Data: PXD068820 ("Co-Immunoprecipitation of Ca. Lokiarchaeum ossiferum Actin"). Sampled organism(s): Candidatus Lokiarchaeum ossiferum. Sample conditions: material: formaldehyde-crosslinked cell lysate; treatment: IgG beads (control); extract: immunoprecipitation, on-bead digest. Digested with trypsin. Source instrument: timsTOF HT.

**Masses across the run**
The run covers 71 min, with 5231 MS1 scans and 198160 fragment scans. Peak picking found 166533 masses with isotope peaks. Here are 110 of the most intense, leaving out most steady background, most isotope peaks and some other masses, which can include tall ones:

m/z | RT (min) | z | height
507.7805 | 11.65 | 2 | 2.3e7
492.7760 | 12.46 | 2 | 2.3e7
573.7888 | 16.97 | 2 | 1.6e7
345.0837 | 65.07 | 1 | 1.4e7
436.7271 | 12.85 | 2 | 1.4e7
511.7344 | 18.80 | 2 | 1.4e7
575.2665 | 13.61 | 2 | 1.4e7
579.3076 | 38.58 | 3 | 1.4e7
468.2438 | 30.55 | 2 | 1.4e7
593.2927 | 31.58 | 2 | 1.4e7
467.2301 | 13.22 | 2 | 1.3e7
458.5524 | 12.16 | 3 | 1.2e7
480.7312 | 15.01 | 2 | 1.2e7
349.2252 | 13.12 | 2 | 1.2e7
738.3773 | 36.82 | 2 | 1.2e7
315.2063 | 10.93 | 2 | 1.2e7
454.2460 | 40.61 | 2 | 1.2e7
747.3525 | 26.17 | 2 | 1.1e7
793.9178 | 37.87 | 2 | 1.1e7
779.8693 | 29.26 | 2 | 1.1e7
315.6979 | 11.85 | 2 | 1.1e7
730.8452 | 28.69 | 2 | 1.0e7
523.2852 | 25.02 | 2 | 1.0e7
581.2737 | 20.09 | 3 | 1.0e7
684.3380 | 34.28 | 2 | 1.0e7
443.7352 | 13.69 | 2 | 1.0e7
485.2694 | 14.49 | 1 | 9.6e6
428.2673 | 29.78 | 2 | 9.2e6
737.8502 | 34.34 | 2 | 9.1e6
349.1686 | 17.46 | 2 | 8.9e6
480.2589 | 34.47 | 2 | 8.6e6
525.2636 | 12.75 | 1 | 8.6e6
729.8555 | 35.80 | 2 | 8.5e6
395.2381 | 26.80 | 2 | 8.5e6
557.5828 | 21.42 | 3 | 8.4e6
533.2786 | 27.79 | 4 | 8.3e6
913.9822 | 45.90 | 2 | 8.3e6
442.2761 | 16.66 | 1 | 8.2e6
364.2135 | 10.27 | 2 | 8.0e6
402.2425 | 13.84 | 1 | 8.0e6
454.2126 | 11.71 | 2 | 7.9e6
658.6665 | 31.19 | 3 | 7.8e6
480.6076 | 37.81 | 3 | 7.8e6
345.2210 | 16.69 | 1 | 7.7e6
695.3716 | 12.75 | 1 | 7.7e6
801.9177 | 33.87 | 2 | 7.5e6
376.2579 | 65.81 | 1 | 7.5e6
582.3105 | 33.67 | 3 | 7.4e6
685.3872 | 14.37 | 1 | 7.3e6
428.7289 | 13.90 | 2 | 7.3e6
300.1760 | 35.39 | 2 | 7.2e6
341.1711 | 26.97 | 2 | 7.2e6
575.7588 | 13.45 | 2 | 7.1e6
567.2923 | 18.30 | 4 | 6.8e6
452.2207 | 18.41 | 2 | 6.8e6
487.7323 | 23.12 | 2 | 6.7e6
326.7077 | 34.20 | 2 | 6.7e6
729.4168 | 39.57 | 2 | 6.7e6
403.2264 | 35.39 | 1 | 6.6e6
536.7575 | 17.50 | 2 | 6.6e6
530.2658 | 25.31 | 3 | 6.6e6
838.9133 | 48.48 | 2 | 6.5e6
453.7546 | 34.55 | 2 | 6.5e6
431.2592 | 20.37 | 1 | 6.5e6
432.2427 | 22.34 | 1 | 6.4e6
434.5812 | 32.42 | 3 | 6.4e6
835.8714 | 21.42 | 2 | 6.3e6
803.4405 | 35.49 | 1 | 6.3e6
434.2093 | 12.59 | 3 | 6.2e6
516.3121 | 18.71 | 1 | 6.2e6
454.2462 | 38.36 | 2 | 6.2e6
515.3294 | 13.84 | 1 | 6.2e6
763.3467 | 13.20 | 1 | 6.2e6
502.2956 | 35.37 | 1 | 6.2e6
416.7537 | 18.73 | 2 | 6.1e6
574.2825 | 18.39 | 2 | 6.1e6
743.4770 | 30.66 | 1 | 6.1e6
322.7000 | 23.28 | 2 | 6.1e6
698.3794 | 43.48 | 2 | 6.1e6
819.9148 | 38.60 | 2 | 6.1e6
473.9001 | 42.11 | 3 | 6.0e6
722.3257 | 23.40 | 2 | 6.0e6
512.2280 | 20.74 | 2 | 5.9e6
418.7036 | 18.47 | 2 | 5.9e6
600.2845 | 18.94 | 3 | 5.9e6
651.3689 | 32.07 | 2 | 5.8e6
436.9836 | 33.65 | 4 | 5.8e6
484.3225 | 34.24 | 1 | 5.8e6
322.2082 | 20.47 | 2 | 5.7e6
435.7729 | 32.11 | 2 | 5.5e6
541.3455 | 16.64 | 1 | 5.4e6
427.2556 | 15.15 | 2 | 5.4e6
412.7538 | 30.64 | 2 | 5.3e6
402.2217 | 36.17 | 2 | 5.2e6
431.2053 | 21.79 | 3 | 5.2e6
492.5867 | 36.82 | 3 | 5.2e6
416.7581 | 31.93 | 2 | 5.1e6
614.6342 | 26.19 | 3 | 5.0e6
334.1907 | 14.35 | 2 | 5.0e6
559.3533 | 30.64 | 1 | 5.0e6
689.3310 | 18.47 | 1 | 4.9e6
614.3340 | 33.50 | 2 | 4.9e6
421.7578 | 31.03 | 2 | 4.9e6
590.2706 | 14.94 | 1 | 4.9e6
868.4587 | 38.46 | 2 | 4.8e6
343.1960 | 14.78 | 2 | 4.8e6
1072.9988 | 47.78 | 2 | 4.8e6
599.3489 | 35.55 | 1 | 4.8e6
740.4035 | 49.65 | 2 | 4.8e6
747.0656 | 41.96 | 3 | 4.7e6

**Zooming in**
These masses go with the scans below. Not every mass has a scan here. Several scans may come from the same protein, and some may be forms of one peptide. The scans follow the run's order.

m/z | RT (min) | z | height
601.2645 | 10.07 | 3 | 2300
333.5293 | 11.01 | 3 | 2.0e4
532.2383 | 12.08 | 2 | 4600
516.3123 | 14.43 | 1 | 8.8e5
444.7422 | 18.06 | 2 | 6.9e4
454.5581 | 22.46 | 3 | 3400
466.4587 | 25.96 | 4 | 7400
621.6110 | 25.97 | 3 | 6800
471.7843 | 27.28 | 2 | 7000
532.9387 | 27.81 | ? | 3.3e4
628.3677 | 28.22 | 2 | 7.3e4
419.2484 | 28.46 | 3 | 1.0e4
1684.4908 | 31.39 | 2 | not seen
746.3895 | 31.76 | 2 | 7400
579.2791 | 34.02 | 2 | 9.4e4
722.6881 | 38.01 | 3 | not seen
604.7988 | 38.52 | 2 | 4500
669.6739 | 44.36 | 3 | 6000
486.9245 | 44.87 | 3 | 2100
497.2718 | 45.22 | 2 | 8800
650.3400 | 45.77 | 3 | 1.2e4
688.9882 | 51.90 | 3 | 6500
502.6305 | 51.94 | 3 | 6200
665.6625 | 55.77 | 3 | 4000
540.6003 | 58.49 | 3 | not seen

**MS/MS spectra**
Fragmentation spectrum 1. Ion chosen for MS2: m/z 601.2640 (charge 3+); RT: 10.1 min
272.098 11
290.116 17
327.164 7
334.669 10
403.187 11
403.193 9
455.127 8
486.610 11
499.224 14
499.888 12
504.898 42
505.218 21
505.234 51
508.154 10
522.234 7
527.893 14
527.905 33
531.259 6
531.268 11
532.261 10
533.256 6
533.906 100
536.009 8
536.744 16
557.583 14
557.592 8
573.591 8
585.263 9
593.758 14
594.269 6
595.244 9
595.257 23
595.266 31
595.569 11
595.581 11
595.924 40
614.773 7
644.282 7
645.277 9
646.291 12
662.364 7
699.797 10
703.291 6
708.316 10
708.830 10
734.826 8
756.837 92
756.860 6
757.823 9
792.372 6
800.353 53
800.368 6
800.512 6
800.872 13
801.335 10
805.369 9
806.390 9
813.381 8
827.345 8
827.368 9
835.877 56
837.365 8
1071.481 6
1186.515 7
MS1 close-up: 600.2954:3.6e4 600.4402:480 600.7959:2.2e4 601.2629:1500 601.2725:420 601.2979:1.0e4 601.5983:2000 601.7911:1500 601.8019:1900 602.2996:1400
Ions assigned: 290.12 b3, 327.16 PQT internal, 334.67 y5++, 403.19 y6++, 504.90 y12+++, 505.23 y12+++ isotope, 531.26 y4, 533.91 y13+++, 557.58 y14+++, 593.76 y9++, 595.26 prec-H2O+++, 595.58 prec-NH3+++, 644.28 y10++, 699.80 y11-NH3++, 708.32 y11++, 756.84 y12++, 800.35 y13++, 805.37 y6, 827.37 y14-NH3++, 835.88 y14++, 1071.48 y8, 1186.52 y9
Best candidate: MASPQTDHEHHNQNR
Reliability: secure, 99%

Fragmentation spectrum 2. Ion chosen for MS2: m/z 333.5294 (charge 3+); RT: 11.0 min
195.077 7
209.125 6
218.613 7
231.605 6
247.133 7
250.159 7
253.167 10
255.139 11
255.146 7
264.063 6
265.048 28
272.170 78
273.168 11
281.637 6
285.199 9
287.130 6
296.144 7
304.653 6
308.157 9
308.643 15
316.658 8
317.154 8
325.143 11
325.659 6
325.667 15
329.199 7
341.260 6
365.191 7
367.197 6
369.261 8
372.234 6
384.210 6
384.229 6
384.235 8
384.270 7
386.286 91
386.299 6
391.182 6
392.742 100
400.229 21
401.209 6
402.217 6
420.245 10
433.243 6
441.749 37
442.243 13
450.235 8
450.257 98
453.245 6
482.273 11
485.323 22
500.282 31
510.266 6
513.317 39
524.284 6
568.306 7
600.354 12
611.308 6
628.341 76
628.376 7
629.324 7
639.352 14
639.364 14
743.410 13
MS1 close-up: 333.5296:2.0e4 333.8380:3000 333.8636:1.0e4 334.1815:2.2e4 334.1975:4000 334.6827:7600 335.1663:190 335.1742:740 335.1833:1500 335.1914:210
Ions assigned: 255.15 y2-NH3, 272.17 y2, 441.75 y7-NH3++, 450.26 y7++, 628.38 y5, 743.41 y6
Best candidate: VRDDLKPR
Reliability: uncertain, 55%
Other candidates: none of these, uncertain, 45%

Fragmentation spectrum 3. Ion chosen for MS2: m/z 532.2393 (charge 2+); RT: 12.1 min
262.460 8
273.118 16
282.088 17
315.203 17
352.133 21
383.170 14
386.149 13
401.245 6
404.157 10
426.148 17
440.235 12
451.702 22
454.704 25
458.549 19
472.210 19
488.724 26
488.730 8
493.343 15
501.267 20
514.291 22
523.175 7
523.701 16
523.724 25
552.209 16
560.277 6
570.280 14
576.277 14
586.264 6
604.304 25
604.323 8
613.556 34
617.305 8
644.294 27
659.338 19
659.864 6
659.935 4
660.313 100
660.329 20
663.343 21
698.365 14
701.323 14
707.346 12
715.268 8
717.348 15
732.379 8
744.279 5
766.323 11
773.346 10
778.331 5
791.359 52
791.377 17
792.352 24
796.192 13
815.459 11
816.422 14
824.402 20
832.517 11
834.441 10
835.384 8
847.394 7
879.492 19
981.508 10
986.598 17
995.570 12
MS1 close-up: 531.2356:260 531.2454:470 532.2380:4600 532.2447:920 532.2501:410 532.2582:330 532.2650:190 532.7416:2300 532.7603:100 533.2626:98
Ions assigned: 273.12 b3, 386.15 b4-H2O, 404.16 b4, 440.24 y3, 451.70 y7-NH3++, 488.72 y8++, 523.72 prec-NH3++, 586.26 y4-NH3, 660.33 y5, 744.28 b7-NH3, 791.36 y6
Best candidate: SGQMGYHQR
Reliability: probable, 95%

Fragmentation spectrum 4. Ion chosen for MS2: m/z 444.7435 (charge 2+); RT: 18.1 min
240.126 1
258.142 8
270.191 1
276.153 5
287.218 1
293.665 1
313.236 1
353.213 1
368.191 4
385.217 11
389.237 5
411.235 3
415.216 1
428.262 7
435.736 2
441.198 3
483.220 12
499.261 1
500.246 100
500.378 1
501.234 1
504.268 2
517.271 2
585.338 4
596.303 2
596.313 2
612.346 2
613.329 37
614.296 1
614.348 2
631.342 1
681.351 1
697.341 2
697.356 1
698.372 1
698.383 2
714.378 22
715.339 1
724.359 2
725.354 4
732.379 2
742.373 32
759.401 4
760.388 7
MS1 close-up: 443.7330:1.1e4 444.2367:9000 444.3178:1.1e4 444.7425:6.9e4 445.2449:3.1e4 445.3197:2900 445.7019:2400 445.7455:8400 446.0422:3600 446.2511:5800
Ions assigned: 258.14 y2-H2O, 270.19 b2, 276.15 y2, 368.19 b3-NH3, 385.22 b3, 389.24 y3, 435.74 prec-H2O++, 483.22 b4-NH3, 500.25 b4, 504.27 y4, 585.34 a5, 596.30 b5-NH3, 613.33 b5, 714.38 y6-H2O, 715.34 y6-NH3, 724.36 b6-H2O, 725.35 b6-NH3, 732.38 y6, 742.37 b6
Best candidate: RLDDIEK
Reliability: secure, 99%

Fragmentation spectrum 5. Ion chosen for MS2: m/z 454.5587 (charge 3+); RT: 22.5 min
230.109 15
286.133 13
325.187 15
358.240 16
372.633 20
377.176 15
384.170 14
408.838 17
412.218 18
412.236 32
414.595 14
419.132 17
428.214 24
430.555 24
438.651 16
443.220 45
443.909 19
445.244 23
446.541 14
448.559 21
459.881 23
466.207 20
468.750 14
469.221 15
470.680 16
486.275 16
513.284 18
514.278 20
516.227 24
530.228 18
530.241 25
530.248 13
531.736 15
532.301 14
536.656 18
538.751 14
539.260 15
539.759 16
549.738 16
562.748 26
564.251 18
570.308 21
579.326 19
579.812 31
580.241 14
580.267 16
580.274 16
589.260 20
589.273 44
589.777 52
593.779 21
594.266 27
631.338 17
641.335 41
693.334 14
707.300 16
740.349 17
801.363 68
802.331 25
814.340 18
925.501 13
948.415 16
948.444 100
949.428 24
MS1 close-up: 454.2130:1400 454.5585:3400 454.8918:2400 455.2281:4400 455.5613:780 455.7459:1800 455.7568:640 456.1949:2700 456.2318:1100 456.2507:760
Ions assigned: 412.24 y3, 448.56 prec-H2O+++, 466.21 y7-NH3++, 513.28 y4, 530.24 y8-NH3++, 538.75 y8++, 580.27 y9-H2O++, 589.27 y9++, 589.78 y9++ isotope, 641.34 y5, 801.36 y6, 948.44 y7
Best candidate: ALTQFC[Carbamidomethyl]QTHQK
Reliability: secure, 99%

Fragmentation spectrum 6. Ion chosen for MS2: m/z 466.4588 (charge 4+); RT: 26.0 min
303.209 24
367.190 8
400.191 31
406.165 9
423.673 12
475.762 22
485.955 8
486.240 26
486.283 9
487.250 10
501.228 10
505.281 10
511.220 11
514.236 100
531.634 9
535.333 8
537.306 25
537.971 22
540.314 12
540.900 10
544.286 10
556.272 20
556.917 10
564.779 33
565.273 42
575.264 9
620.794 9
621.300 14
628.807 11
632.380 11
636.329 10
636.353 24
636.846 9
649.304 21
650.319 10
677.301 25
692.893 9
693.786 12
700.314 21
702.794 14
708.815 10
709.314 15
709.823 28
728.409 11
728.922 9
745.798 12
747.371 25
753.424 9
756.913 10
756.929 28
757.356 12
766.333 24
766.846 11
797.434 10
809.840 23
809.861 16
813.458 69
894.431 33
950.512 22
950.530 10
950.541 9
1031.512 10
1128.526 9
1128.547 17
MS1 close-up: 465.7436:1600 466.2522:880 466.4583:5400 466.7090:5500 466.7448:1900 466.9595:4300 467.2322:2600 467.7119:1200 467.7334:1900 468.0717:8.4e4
Ions assigned: 303.21 y2, 511.22 y12+++, 556.27 y9-NH3++, 564.78 y9++, 628.81 y10++, 700.31 y11-NH3++, 708.82 y11++, 709.31 y11++ isotope, 747.37 y6, 766.33 y12++, 809.84 y13++, 894.43 y7, 1128.55 y9
Best candidate: MISDC[Carbamidomethyl]QPHFEEADRK
Reliability: secure, 99%

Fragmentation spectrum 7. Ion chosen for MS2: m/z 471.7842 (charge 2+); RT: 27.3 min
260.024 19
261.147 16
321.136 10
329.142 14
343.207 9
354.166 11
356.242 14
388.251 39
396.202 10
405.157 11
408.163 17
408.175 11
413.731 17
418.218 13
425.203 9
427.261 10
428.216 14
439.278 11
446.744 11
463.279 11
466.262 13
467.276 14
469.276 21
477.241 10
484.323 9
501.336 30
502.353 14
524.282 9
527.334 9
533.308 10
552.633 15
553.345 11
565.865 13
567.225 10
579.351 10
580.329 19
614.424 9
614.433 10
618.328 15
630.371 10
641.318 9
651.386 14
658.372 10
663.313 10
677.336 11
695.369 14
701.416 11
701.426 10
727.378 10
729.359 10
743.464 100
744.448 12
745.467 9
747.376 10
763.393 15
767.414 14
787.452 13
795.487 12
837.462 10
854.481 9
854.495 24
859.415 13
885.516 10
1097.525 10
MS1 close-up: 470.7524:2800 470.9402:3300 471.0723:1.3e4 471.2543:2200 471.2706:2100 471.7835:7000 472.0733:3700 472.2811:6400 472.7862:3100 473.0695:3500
Ions assigned: 329.14 b3, 388.25 y3, 425.20 b4-NH3, 427.26 y7-H2O++, 463.28 prec-NH3++, 501.34 y4, 614.42 y5, 743.46 y6, 854.50 y7-NH3
Best candidate: AQEIIIQK
Reliability: probable, 95%

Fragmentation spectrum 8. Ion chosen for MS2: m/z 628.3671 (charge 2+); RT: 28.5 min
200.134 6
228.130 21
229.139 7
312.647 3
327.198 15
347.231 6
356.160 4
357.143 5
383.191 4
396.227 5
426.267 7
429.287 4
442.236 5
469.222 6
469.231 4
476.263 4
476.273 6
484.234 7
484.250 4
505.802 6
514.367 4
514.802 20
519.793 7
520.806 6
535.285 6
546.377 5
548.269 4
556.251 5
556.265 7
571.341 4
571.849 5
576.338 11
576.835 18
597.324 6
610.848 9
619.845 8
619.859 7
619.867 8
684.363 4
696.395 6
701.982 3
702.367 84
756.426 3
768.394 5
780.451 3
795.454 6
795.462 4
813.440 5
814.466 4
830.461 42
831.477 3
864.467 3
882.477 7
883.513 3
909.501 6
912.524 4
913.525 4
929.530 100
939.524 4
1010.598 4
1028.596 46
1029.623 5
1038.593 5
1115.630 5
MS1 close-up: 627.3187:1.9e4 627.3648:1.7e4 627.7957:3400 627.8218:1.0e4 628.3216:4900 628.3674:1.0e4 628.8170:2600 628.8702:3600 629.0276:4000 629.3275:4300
Ions assigned: 228.13 b2, 327.20 b3, 347.23 y3, 426.27 b4, 469.23 PEEI internal, 476.27 y4, 505.80 y9-H2O++, 514.80 y9++, 571.34 y10++, 619.86 prec-NH3++, 684.36 y6-H2O, 702.37 y6, 780.45 b7, 813.44 y7-NH3, 830.46 y7, 909.50 b8, 929.53 y8, 1010.60 y9-H2O, 1028.60 y9
Best candidate: NIVVKPEEISK
Reliability: secure, 99%

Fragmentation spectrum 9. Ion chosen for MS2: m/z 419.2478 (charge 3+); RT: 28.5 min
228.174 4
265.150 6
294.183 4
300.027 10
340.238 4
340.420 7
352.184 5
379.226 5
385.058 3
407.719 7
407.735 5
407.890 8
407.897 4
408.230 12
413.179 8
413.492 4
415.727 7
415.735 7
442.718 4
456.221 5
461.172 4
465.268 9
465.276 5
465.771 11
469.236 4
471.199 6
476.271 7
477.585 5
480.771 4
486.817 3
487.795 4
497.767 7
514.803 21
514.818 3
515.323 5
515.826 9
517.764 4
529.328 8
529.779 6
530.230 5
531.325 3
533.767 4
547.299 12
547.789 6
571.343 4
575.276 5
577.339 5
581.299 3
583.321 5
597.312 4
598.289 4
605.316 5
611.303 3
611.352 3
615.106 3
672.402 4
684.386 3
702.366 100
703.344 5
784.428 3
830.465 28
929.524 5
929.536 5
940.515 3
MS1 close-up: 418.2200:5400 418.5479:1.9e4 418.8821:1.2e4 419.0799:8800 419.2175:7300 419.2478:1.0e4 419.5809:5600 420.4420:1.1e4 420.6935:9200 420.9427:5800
Same neutral mass as scan 8, at another charge and at about the same time. Recurring here: that scan's y4, y6, y7, y8, y9++ and y10++.
Ions assigned: 415.74 y7++, 465.27 y8++, 465.77 y8++ isotope, 476.27 y4, 514.80 y9++, 571.34 y10++, 605.32 y5, 702.37 y6, 830.47 y7, 929.54 y8
Best candidate: NIVVKPEEISK
Reliability: secure, 99%

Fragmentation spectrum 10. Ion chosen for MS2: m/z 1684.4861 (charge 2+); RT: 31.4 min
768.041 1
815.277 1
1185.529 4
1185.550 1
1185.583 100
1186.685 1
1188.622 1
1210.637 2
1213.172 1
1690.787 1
Ions assigned: no assignments
Best candidate: no reliable match

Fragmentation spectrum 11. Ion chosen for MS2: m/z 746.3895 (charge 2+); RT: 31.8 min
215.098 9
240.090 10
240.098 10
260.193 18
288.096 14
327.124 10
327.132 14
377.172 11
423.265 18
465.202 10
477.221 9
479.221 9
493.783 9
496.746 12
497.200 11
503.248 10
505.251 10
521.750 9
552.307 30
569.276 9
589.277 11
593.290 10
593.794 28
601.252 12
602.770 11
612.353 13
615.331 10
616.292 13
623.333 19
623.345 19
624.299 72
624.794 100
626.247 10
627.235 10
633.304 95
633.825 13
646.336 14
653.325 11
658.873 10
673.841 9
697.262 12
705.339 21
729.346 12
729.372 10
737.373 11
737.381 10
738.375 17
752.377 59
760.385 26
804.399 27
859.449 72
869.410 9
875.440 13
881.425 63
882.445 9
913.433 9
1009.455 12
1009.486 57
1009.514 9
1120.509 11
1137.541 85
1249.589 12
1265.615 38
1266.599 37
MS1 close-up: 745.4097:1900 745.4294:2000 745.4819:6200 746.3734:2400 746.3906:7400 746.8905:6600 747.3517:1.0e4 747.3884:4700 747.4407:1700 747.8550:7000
Ions assigned: 260.19 y2, 423.27 y3, 505.25 y8++, 552.31 y4, 569.28 y9++, 623.35 y5, 624.30 y10-H2O++, 624.79 y10-NH3++, 633.30 y10++, 737.38 prec-H2O++, 752.38 y6, 881.43 y7, 1009.49 y8, 1120.51 y9-NH3, 1137.54 y9, 1265.62 y10
Best candidate: LIQQQEEAEYIK
Reliability: secure, 99%

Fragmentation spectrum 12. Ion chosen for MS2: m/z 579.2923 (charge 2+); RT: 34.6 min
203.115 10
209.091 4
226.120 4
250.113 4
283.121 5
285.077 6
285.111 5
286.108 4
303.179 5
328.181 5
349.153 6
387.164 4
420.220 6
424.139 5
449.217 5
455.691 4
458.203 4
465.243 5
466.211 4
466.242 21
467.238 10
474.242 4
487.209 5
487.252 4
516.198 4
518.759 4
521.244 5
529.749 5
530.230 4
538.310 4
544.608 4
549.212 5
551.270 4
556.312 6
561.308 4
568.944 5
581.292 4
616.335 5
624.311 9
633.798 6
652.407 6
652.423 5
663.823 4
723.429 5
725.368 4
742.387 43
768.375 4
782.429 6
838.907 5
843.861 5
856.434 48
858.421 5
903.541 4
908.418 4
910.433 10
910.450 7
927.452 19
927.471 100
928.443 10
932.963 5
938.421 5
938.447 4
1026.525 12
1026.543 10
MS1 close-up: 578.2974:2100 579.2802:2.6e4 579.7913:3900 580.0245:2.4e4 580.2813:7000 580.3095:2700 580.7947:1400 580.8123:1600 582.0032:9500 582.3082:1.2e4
Ions assigned: 303.18 y2, 349.15 ANY internal, 449.22 y3-NH3, 466.24 y3, 725.37 y5-NH3, 742.39 y5, 856.43 y6, 910.45 y7-NH3, 927.47 y7, 1026.54 y8
Best candidate: MVANYLYQR
Reliability: secure, 99%

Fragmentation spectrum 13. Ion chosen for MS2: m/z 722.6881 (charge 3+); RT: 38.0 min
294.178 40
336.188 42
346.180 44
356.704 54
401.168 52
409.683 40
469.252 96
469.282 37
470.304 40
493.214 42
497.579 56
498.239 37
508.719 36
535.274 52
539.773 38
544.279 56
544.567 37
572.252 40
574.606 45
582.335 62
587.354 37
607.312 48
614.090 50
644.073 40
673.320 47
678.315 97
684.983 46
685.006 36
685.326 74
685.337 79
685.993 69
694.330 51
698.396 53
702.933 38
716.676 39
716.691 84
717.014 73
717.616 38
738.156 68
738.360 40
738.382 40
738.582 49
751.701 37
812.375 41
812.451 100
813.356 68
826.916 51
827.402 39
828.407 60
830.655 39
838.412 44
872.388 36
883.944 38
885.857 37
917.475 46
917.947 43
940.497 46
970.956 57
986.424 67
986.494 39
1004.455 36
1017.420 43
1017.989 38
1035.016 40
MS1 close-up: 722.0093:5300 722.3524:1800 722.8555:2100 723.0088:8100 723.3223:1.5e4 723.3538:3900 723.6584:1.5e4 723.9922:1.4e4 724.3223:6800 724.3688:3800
Ions assigned: 469.25 y4, 582.34 y5, 716.69 prec-H2O+++, 717.01 prec-NH3+++, 826.92 y14++, 917.95 b16++, 940.50 y8, 1017.99 y18-H2O++
Best candidate: LPTSDPMENLQETQIHQGK
Reliability: probable, 90%

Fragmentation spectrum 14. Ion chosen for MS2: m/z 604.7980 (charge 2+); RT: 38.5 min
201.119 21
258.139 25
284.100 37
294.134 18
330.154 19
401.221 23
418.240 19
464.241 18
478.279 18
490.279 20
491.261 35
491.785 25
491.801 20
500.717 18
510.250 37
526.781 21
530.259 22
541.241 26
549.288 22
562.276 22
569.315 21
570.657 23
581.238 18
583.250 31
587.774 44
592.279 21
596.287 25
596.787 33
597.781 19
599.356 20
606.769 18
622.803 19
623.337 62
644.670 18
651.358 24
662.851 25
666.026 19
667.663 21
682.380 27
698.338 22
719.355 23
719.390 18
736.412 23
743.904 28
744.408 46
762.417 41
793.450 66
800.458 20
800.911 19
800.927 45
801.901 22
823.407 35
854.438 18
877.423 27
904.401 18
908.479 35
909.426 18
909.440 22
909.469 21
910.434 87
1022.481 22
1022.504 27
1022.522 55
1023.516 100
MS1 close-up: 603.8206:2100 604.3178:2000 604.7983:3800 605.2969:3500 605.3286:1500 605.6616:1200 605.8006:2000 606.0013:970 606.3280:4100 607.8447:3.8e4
Ions assigned: 284.10 b2-NH3, 510.25 y4, 596.29 prec-NH3++, 596.79 prec-NH3++ isotope, 623.34 y5, 719.39 y6-NH3, 736.41 y6, 793.45 y7, 908.48 y8, 1022.52 y9
Best candidate: WNDGIIYAEK
Reliability: secure, 99%

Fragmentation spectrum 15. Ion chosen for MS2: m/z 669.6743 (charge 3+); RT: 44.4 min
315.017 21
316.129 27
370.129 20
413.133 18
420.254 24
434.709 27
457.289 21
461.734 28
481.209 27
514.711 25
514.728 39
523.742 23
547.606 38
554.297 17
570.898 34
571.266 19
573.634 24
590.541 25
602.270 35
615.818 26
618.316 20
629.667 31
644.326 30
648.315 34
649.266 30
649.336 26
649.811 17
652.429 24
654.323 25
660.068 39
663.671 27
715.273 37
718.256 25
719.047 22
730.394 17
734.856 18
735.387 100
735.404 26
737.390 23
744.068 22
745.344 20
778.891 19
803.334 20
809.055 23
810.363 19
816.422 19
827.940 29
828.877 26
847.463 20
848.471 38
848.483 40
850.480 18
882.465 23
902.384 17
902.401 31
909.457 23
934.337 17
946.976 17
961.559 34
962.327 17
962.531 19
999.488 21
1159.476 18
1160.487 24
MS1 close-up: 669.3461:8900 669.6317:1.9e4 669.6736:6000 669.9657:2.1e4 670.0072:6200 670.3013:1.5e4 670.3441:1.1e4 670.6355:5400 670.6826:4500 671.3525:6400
Ions assigned: 514.73 b9-H2O++, 523.74 b9++, 571.27 b10-H2O++, 644.33 b5, 663.67 prec-H2O+++, 730.39 y14-NH3++, 735.39 y7, 848.47 y8, 902.40 b7, 961.56 y9
Best candidate: VRDC[Carbamidomethyl]IEEGSLIDSISVSK
Reliability: probable, 90%

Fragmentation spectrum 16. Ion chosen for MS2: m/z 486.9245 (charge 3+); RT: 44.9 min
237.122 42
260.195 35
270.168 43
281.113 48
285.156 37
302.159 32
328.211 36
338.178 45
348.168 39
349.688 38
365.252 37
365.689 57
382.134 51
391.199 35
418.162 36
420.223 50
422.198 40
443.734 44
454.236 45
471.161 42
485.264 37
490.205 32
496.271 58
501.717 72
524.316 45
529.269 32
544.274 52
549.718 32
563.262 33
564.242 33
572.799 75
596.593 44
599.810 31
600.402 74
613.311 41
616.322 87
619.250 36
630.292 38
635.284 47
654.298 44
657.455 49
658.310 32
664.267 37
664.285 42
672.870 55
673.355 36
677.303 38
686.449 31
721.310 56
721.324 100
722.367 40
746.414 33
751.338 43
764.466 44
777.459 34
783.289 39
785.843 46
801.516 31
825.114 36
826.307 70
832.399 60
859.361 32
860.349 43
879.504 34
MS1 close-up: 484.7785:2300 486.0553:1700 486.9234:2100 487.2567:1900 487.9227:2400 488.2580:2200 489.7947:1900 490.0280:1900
Ions assigned: 260.20 y2, 563.26 b5-H2O, 564.24 b5-NH3, 572.80 y9++, 600.40 y5, 616.32 y10++, 672.87 y11++, 859.36 b7
Best candidate: NLSHEDYLNLLK
Reliability: probable, 90%

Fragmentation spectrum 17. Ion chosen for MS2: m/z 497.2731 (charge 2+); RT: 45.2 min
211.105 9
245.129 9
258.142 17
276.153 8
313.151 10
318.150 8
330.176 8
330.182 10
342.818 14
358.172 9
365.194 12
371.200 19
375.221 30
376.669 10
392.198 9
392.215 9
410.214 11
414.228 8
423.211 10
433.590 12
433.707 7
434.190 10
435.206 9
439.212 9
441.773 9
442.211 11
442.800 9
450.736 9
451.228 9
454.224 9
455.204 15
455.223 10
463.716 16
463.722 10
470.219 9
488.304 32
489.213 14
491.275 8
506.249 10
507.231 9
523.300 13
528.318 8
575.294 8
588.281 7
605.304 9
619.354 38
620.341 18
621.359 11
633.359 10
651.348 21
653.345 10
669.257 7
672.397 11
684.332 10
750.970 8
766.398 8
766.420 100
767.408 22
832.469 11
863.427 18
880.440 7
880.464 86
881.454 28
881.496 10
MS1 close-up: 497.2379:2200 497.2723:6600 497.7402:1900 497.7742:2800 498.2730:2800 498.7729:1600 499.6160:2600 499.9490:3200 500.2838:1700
Ions assigned: 211.11 b2-NH3, 258.14 y2-H2O, 276.15 y2, 358.17 b3-NH3, 375.22 y3, 488.30 y4, 489.21 b4-NH3, 506.25 b4, 619.35 y5, 766.42 y6, 863.43 y7-NH3, 880.46 y7
Best candidate: INFMIVEK
Reliability: secure, 99%

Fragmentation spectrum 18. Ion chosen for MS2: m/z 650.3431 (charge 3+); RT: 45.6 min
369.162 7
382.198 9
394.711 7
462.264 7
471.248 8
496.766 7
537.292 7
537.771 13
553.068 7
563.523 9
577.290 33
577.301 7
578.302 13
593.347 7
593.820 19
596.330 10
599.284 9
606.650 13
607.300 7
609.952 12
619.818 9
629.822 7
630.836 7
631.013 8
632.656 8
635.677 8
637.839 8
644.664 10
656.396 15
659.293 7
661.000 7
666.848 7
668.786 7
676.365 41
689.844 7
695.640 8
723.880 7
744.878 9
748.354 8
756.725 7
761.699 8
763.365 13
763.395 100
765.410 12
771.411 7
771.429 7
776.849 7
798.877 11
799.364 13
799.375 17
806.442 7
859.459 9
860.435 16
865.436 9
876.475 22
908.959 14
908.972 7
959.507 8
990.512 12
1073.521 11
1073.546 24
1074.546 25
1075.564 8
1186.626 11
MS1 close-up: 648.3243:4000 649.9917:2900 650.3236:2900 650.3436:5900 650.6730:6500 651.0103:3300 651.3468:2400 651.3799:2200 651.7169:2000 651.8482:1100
Ions assigned: 382.20 y7++, 462.26 y4, 471.25 b9-H2O++, 537.29 y10-H2O++, 537.77 y10-NH3++, 577.29 y5, 593.82 b11++, 644.66 prec-NH3+++, 656.40 b6, 676.37 y6, 744.88 y14-NH3++, 763.40 y7, 771.43 b7, 859.46 y8-NH3, 876.48 y8, 959.51 b9, 990.51 y9, 1073.55 b10, 1074.55 y10-NH3, 1186.63 b11
Best candidate: KIDSLVDSTNISVDLSSR
Reliability: probable, 90%

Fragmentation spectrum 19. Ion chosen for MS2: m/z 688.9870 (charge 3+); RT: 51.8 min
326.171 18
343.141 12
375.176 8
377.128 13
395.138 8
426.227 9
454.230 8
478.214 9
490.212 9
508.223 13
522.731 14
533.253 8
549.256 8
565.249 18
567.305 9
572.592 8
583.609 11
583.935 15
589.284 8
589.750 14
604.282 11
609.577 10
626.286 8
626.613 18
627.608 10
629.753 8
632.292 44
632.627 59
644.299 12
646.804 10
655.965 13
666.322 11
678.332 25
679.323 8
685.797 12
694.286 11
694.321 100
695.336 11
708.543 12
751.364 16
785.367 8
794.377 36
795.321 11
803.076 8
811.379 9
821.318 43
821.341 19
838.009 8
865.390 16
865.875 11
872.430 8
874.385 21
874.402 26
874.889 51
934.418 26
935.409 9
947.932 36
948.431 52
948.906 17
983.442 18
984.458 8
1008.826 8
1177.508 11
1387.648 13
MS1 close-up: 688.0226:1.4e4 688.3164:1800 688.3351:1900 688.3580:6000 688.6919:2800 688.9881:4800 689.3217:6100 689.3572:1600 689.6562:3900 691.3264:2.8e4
Ions assigned: 326.17 PID internal, 377.13 FC[Carbamidomethyl]S-H2O internal, 395.14 FC[Carbamidomethyl]S internal, 454.23 PIDQ internal, 478.21 b4, 508.22 FC[Carbamidomethyl]SI internal, 522.73 y8-H2O++, 565.25 b5, 632.29 y15+++, 632.63 y15+++ isotope, 655.97 y16+++, 678.33 b6, 685.80 y11-NH3++, 694.32 y11++, 785.37 y13-H2O++, 794.38 y13++, 821.32 y6, 865.39 y14-H2O++, 865.88 y14-NH3++, 874.39 y14++, 934.42 y7, 947.93 y15++, 948.43 y15++ isotope, 983.44 y16++, 1177.51 y9, 1387.65 y11
Best candidate: VAFC[Carbamidomethyl]SIPIDQIDDC[Carbamidomethyl]FHK
Reliability: secure, 99%

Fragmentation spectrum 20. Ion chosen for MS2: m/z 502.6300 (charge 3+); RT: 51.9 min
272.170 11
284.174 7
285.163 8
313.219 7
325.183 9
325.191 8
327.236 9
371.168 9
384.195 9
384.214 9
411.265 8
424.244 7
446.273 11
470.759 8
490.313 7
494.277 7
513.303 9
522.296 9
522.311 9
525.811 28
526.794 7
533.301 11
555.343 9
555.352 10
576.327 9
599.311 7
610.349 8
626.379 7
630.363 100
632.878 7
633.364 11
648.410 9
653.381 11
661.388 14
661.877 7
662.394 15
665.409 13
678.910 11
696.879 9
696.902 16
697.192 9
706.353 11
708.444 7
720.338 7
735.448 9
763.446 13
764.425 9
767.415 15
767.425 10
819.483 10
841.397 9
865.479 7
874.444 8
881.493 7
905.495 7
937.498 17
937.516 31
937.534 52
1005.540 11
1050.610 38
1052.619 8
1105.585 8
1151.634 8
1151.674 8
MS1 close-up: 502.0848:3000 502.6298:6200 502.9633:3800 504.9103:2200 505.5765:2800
Ions assigned: 384.21 y6++, 446.27 y3, 525.81 y9++, 533.30 y4, 576.33 y10++, 626.38 b7, 630.36 y5, 632.88 y11++, 661.39 y12++, 696.90 y13++, 767.42 y6, 937.53 y8, 1050.61 y9, 1151.67 y10
Best candidate: IAGITLGIHPSWIK
Reliability: secure, 99%

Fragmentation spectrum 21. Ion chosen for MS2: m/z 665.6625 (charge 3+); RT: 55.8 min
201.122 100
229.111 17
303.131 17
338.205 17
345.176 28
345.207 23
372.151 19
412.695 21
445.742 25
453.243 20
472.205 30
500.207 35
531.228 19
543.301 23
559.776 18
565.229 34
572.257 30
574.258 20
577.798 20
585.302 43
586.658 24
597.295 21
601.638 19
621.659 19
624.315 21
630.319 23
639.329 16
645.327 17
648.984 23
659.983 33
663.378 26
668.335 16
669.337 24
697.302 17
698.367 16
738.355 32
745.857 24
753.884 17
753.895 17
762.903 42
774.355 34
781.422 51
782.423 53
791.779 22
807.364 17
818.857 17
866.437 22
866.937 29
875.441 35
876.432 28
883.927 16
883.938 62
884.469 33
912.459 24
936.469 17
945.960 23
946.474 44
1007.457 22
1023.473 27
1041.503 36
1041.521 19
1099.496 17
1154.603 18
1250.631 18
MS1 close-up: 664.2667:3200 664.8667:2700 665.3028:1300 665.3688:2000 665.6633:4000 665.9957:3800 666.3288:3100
Ions assigned: 201.12 a2, 345.21 y3, 372.15 NEQ internal, 472.21 b4, 500.21 NEQQ internal, 577.80 y10++, 597.30 y5, 659.98 prec-NH3+++, 668.34 y6, 698.37 y12++, 753.88 y13-NH3++, 781.42 y7, 875.44 y15-NH3++, 883.94 y15++, 912.46 y8, 936.47 b8-H2O, 1023.47 y9-H2O, 1041.50 y9, 1154.60 y10, 1250.63 y11-NH3
Best candidate: DLNEQQILEMIADHPTK
Reliability: secure, 99%

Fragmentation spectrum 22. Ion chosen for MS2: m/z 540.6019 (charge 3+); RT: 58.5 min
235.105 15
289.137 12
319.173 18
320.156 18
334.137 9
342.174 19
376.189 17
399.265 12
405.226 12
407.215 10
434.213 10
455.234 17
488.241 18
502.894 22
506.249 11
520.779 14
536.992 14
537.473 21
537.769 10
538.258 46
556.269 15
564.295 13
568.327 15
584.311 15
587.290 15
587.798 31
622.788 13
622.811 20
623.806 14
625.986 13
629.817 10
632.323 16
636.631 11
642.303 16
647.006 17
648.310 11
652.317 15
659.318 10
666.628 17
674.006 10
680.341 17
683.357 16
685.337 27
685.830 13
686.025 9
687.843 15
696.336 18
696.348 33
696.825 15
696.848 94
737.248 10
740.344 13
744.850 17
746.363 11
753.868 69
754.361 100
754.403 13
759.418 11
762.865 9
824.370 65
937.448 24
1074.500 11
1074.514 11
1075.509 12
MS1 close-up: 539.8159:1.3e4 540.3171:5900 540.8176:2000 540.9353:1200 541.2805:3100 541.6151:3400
Ions assigned: 319.17 y3, 334.14 DFA internal, 342.17 b6++, 376.19 b3, 537.77 y9++, 587.29 y10++, 622.81 y11++, 642.30 b11-H2O++, 652.32 y5, 683.36 b6, 685.83 b12-H2O++, 687.84 y12-NH3++, 696.35 y12++, 744.85 y13-H2O++, 753.87 y13++, 824.37 y7, 937.45 y8, 1074.51 y9, 1075.51 y9 isotope
Best candidate: IDFAVHLGDFWSGR
Reliability: secure, 99%

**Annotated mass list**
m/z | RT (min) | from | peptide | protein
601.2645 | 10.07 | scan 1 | MASPQTDHEHHNQNR | ATP-NAD kinase (A0ABY6HUV0)
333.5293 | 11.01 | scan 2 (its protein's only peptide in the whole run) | VRDDLKPR (uncertain) | Carbohydrate kinase PfkB domain-containing protein (A0ABY6HYE1), if the peptide is right (rests on one peptide)
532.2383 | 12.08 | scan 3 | SGQMGYHQR | 50S ribosomal protein L3 (A0ABY6HSF2)
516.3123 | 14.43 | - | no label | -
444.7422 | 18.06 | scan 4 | RLDDIEK | Uncharacterized protein (A0ABY6HWD5)
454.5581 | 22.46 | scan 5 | ALTQFC[Carbamidomethyl]QTHQK | Histidinol-phosphate aminotransferase (A0ABY6HZS0)
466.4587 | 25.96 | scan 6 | MISDC[Carbamidomethyl]QPHFEEADRK | Uncharacterized protein (A0ABY6HZ82)
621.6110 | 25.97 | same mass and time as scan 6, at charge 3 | MISDC[Carbamidomethyl]QPHFEEADRK | Uncharacterized protein (A0ABY6HZ82)
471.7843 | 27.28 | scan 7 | AQEIIIQK | HEAT repeat domain-containing protein (A0ABY6HYS8)
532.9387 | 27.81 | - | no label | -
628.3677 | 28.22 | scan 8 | NIVVKPEEISK | rps4e
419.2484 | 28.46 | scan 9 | NIVVKPEEISK | rps4e
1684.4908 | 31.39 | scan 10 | no label | -
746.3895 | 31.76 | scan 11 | LIQQQEEAEYIK | Serine/threonine specific protein phosphatases domain-containing protein (A0ABY6HNQ9)
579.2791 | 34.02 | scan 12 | MVANYLYQR | proteasome endopeptidase complex (A0ABY6HRM8)
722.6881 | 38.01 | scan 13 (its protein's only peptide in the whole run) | LPTSDPMENLQETQIHQGK | Zinc-ribbon domain-containing protein (A0ABY6HLJ1) (rests on one peptide)
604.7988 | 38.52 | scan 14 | WNDGIIYAEK | Uncharacterized protein (A0ABY6HZ82)
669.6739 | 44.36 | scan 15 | VRDC[Carbamidomethyl]IEEGSLIDSISVSK | 50S ribosomal protein L3 (A0ABY6HSF2)
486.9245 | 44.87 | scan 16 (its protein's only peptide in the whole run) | NLSHEDYLNLLK | UDP-N-acetylglucosamine 2-epimerase (A0ABY6HX03) (rests on one peptide)
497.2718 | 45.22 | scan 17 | INFMIVEK | Uncharacterized protein (A0ABY6HZ82)
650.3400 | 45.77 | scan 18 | KIDSLVDSTNISVDLSSR | Uncharacterized protein (A0ABY6HWD5)
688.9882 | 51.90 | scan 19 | VAFC[Carbamidomethyl]SIPIDQIDDC[Carbamidomethyl]FHK | Histidinol-phosphate aminotransferase (A0ABY6HZS0)
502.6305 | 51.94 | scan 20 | IAGITLGIHPSWIK | Histidinol-phosphate aminotransferase (A0ABY6HZS0)
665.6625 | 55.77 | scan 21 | DLNEQQILEMIADHPTK | ATP-NAD kinase (A0ABY6HUV0)
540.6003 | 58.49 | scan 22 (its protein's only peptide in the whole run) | IDFAVHLGDFWSGR | Calcineurin-like phosphoesterase domain-containing protein (A0ABY6HZ77) (rests on one peptide)

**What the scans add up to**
- Scans 1 and 21: 2 peptides of ATP-NAD kinase (NEF87_003580, A0ABY6HUV0). These scans cover residues 217-231 and 285-301 of its 383 residues.
- Scans 3 and 15: 2 peptides of 50S ribosomal protein L3 (NEF87_002719, A0ABY6HSF2). These scans cover residues 202-219 and 264-272 of its 350 residues.
- Scans 4 and 18: 2 peptides of Uncharacterized protein (NEF87_003054, A0ABY6HWD5). These scans cover residues 14-38 of its 42 residues.
- Scans 5, 19 and 20: 3 peptides of Histidinol-phosphate aminotransferase (NEF87_004361, A0ABY6HZS0). These scans cover residues 228-238, 292-305 and 431-447 of its 456 residues.
- Scans 6, 14 and 17: 3 peptides of Uncharacterized protein (NEF87_005119, A0ABY6HZ82). These scans cover residues 48-55 and 84-108 of its 374 residues.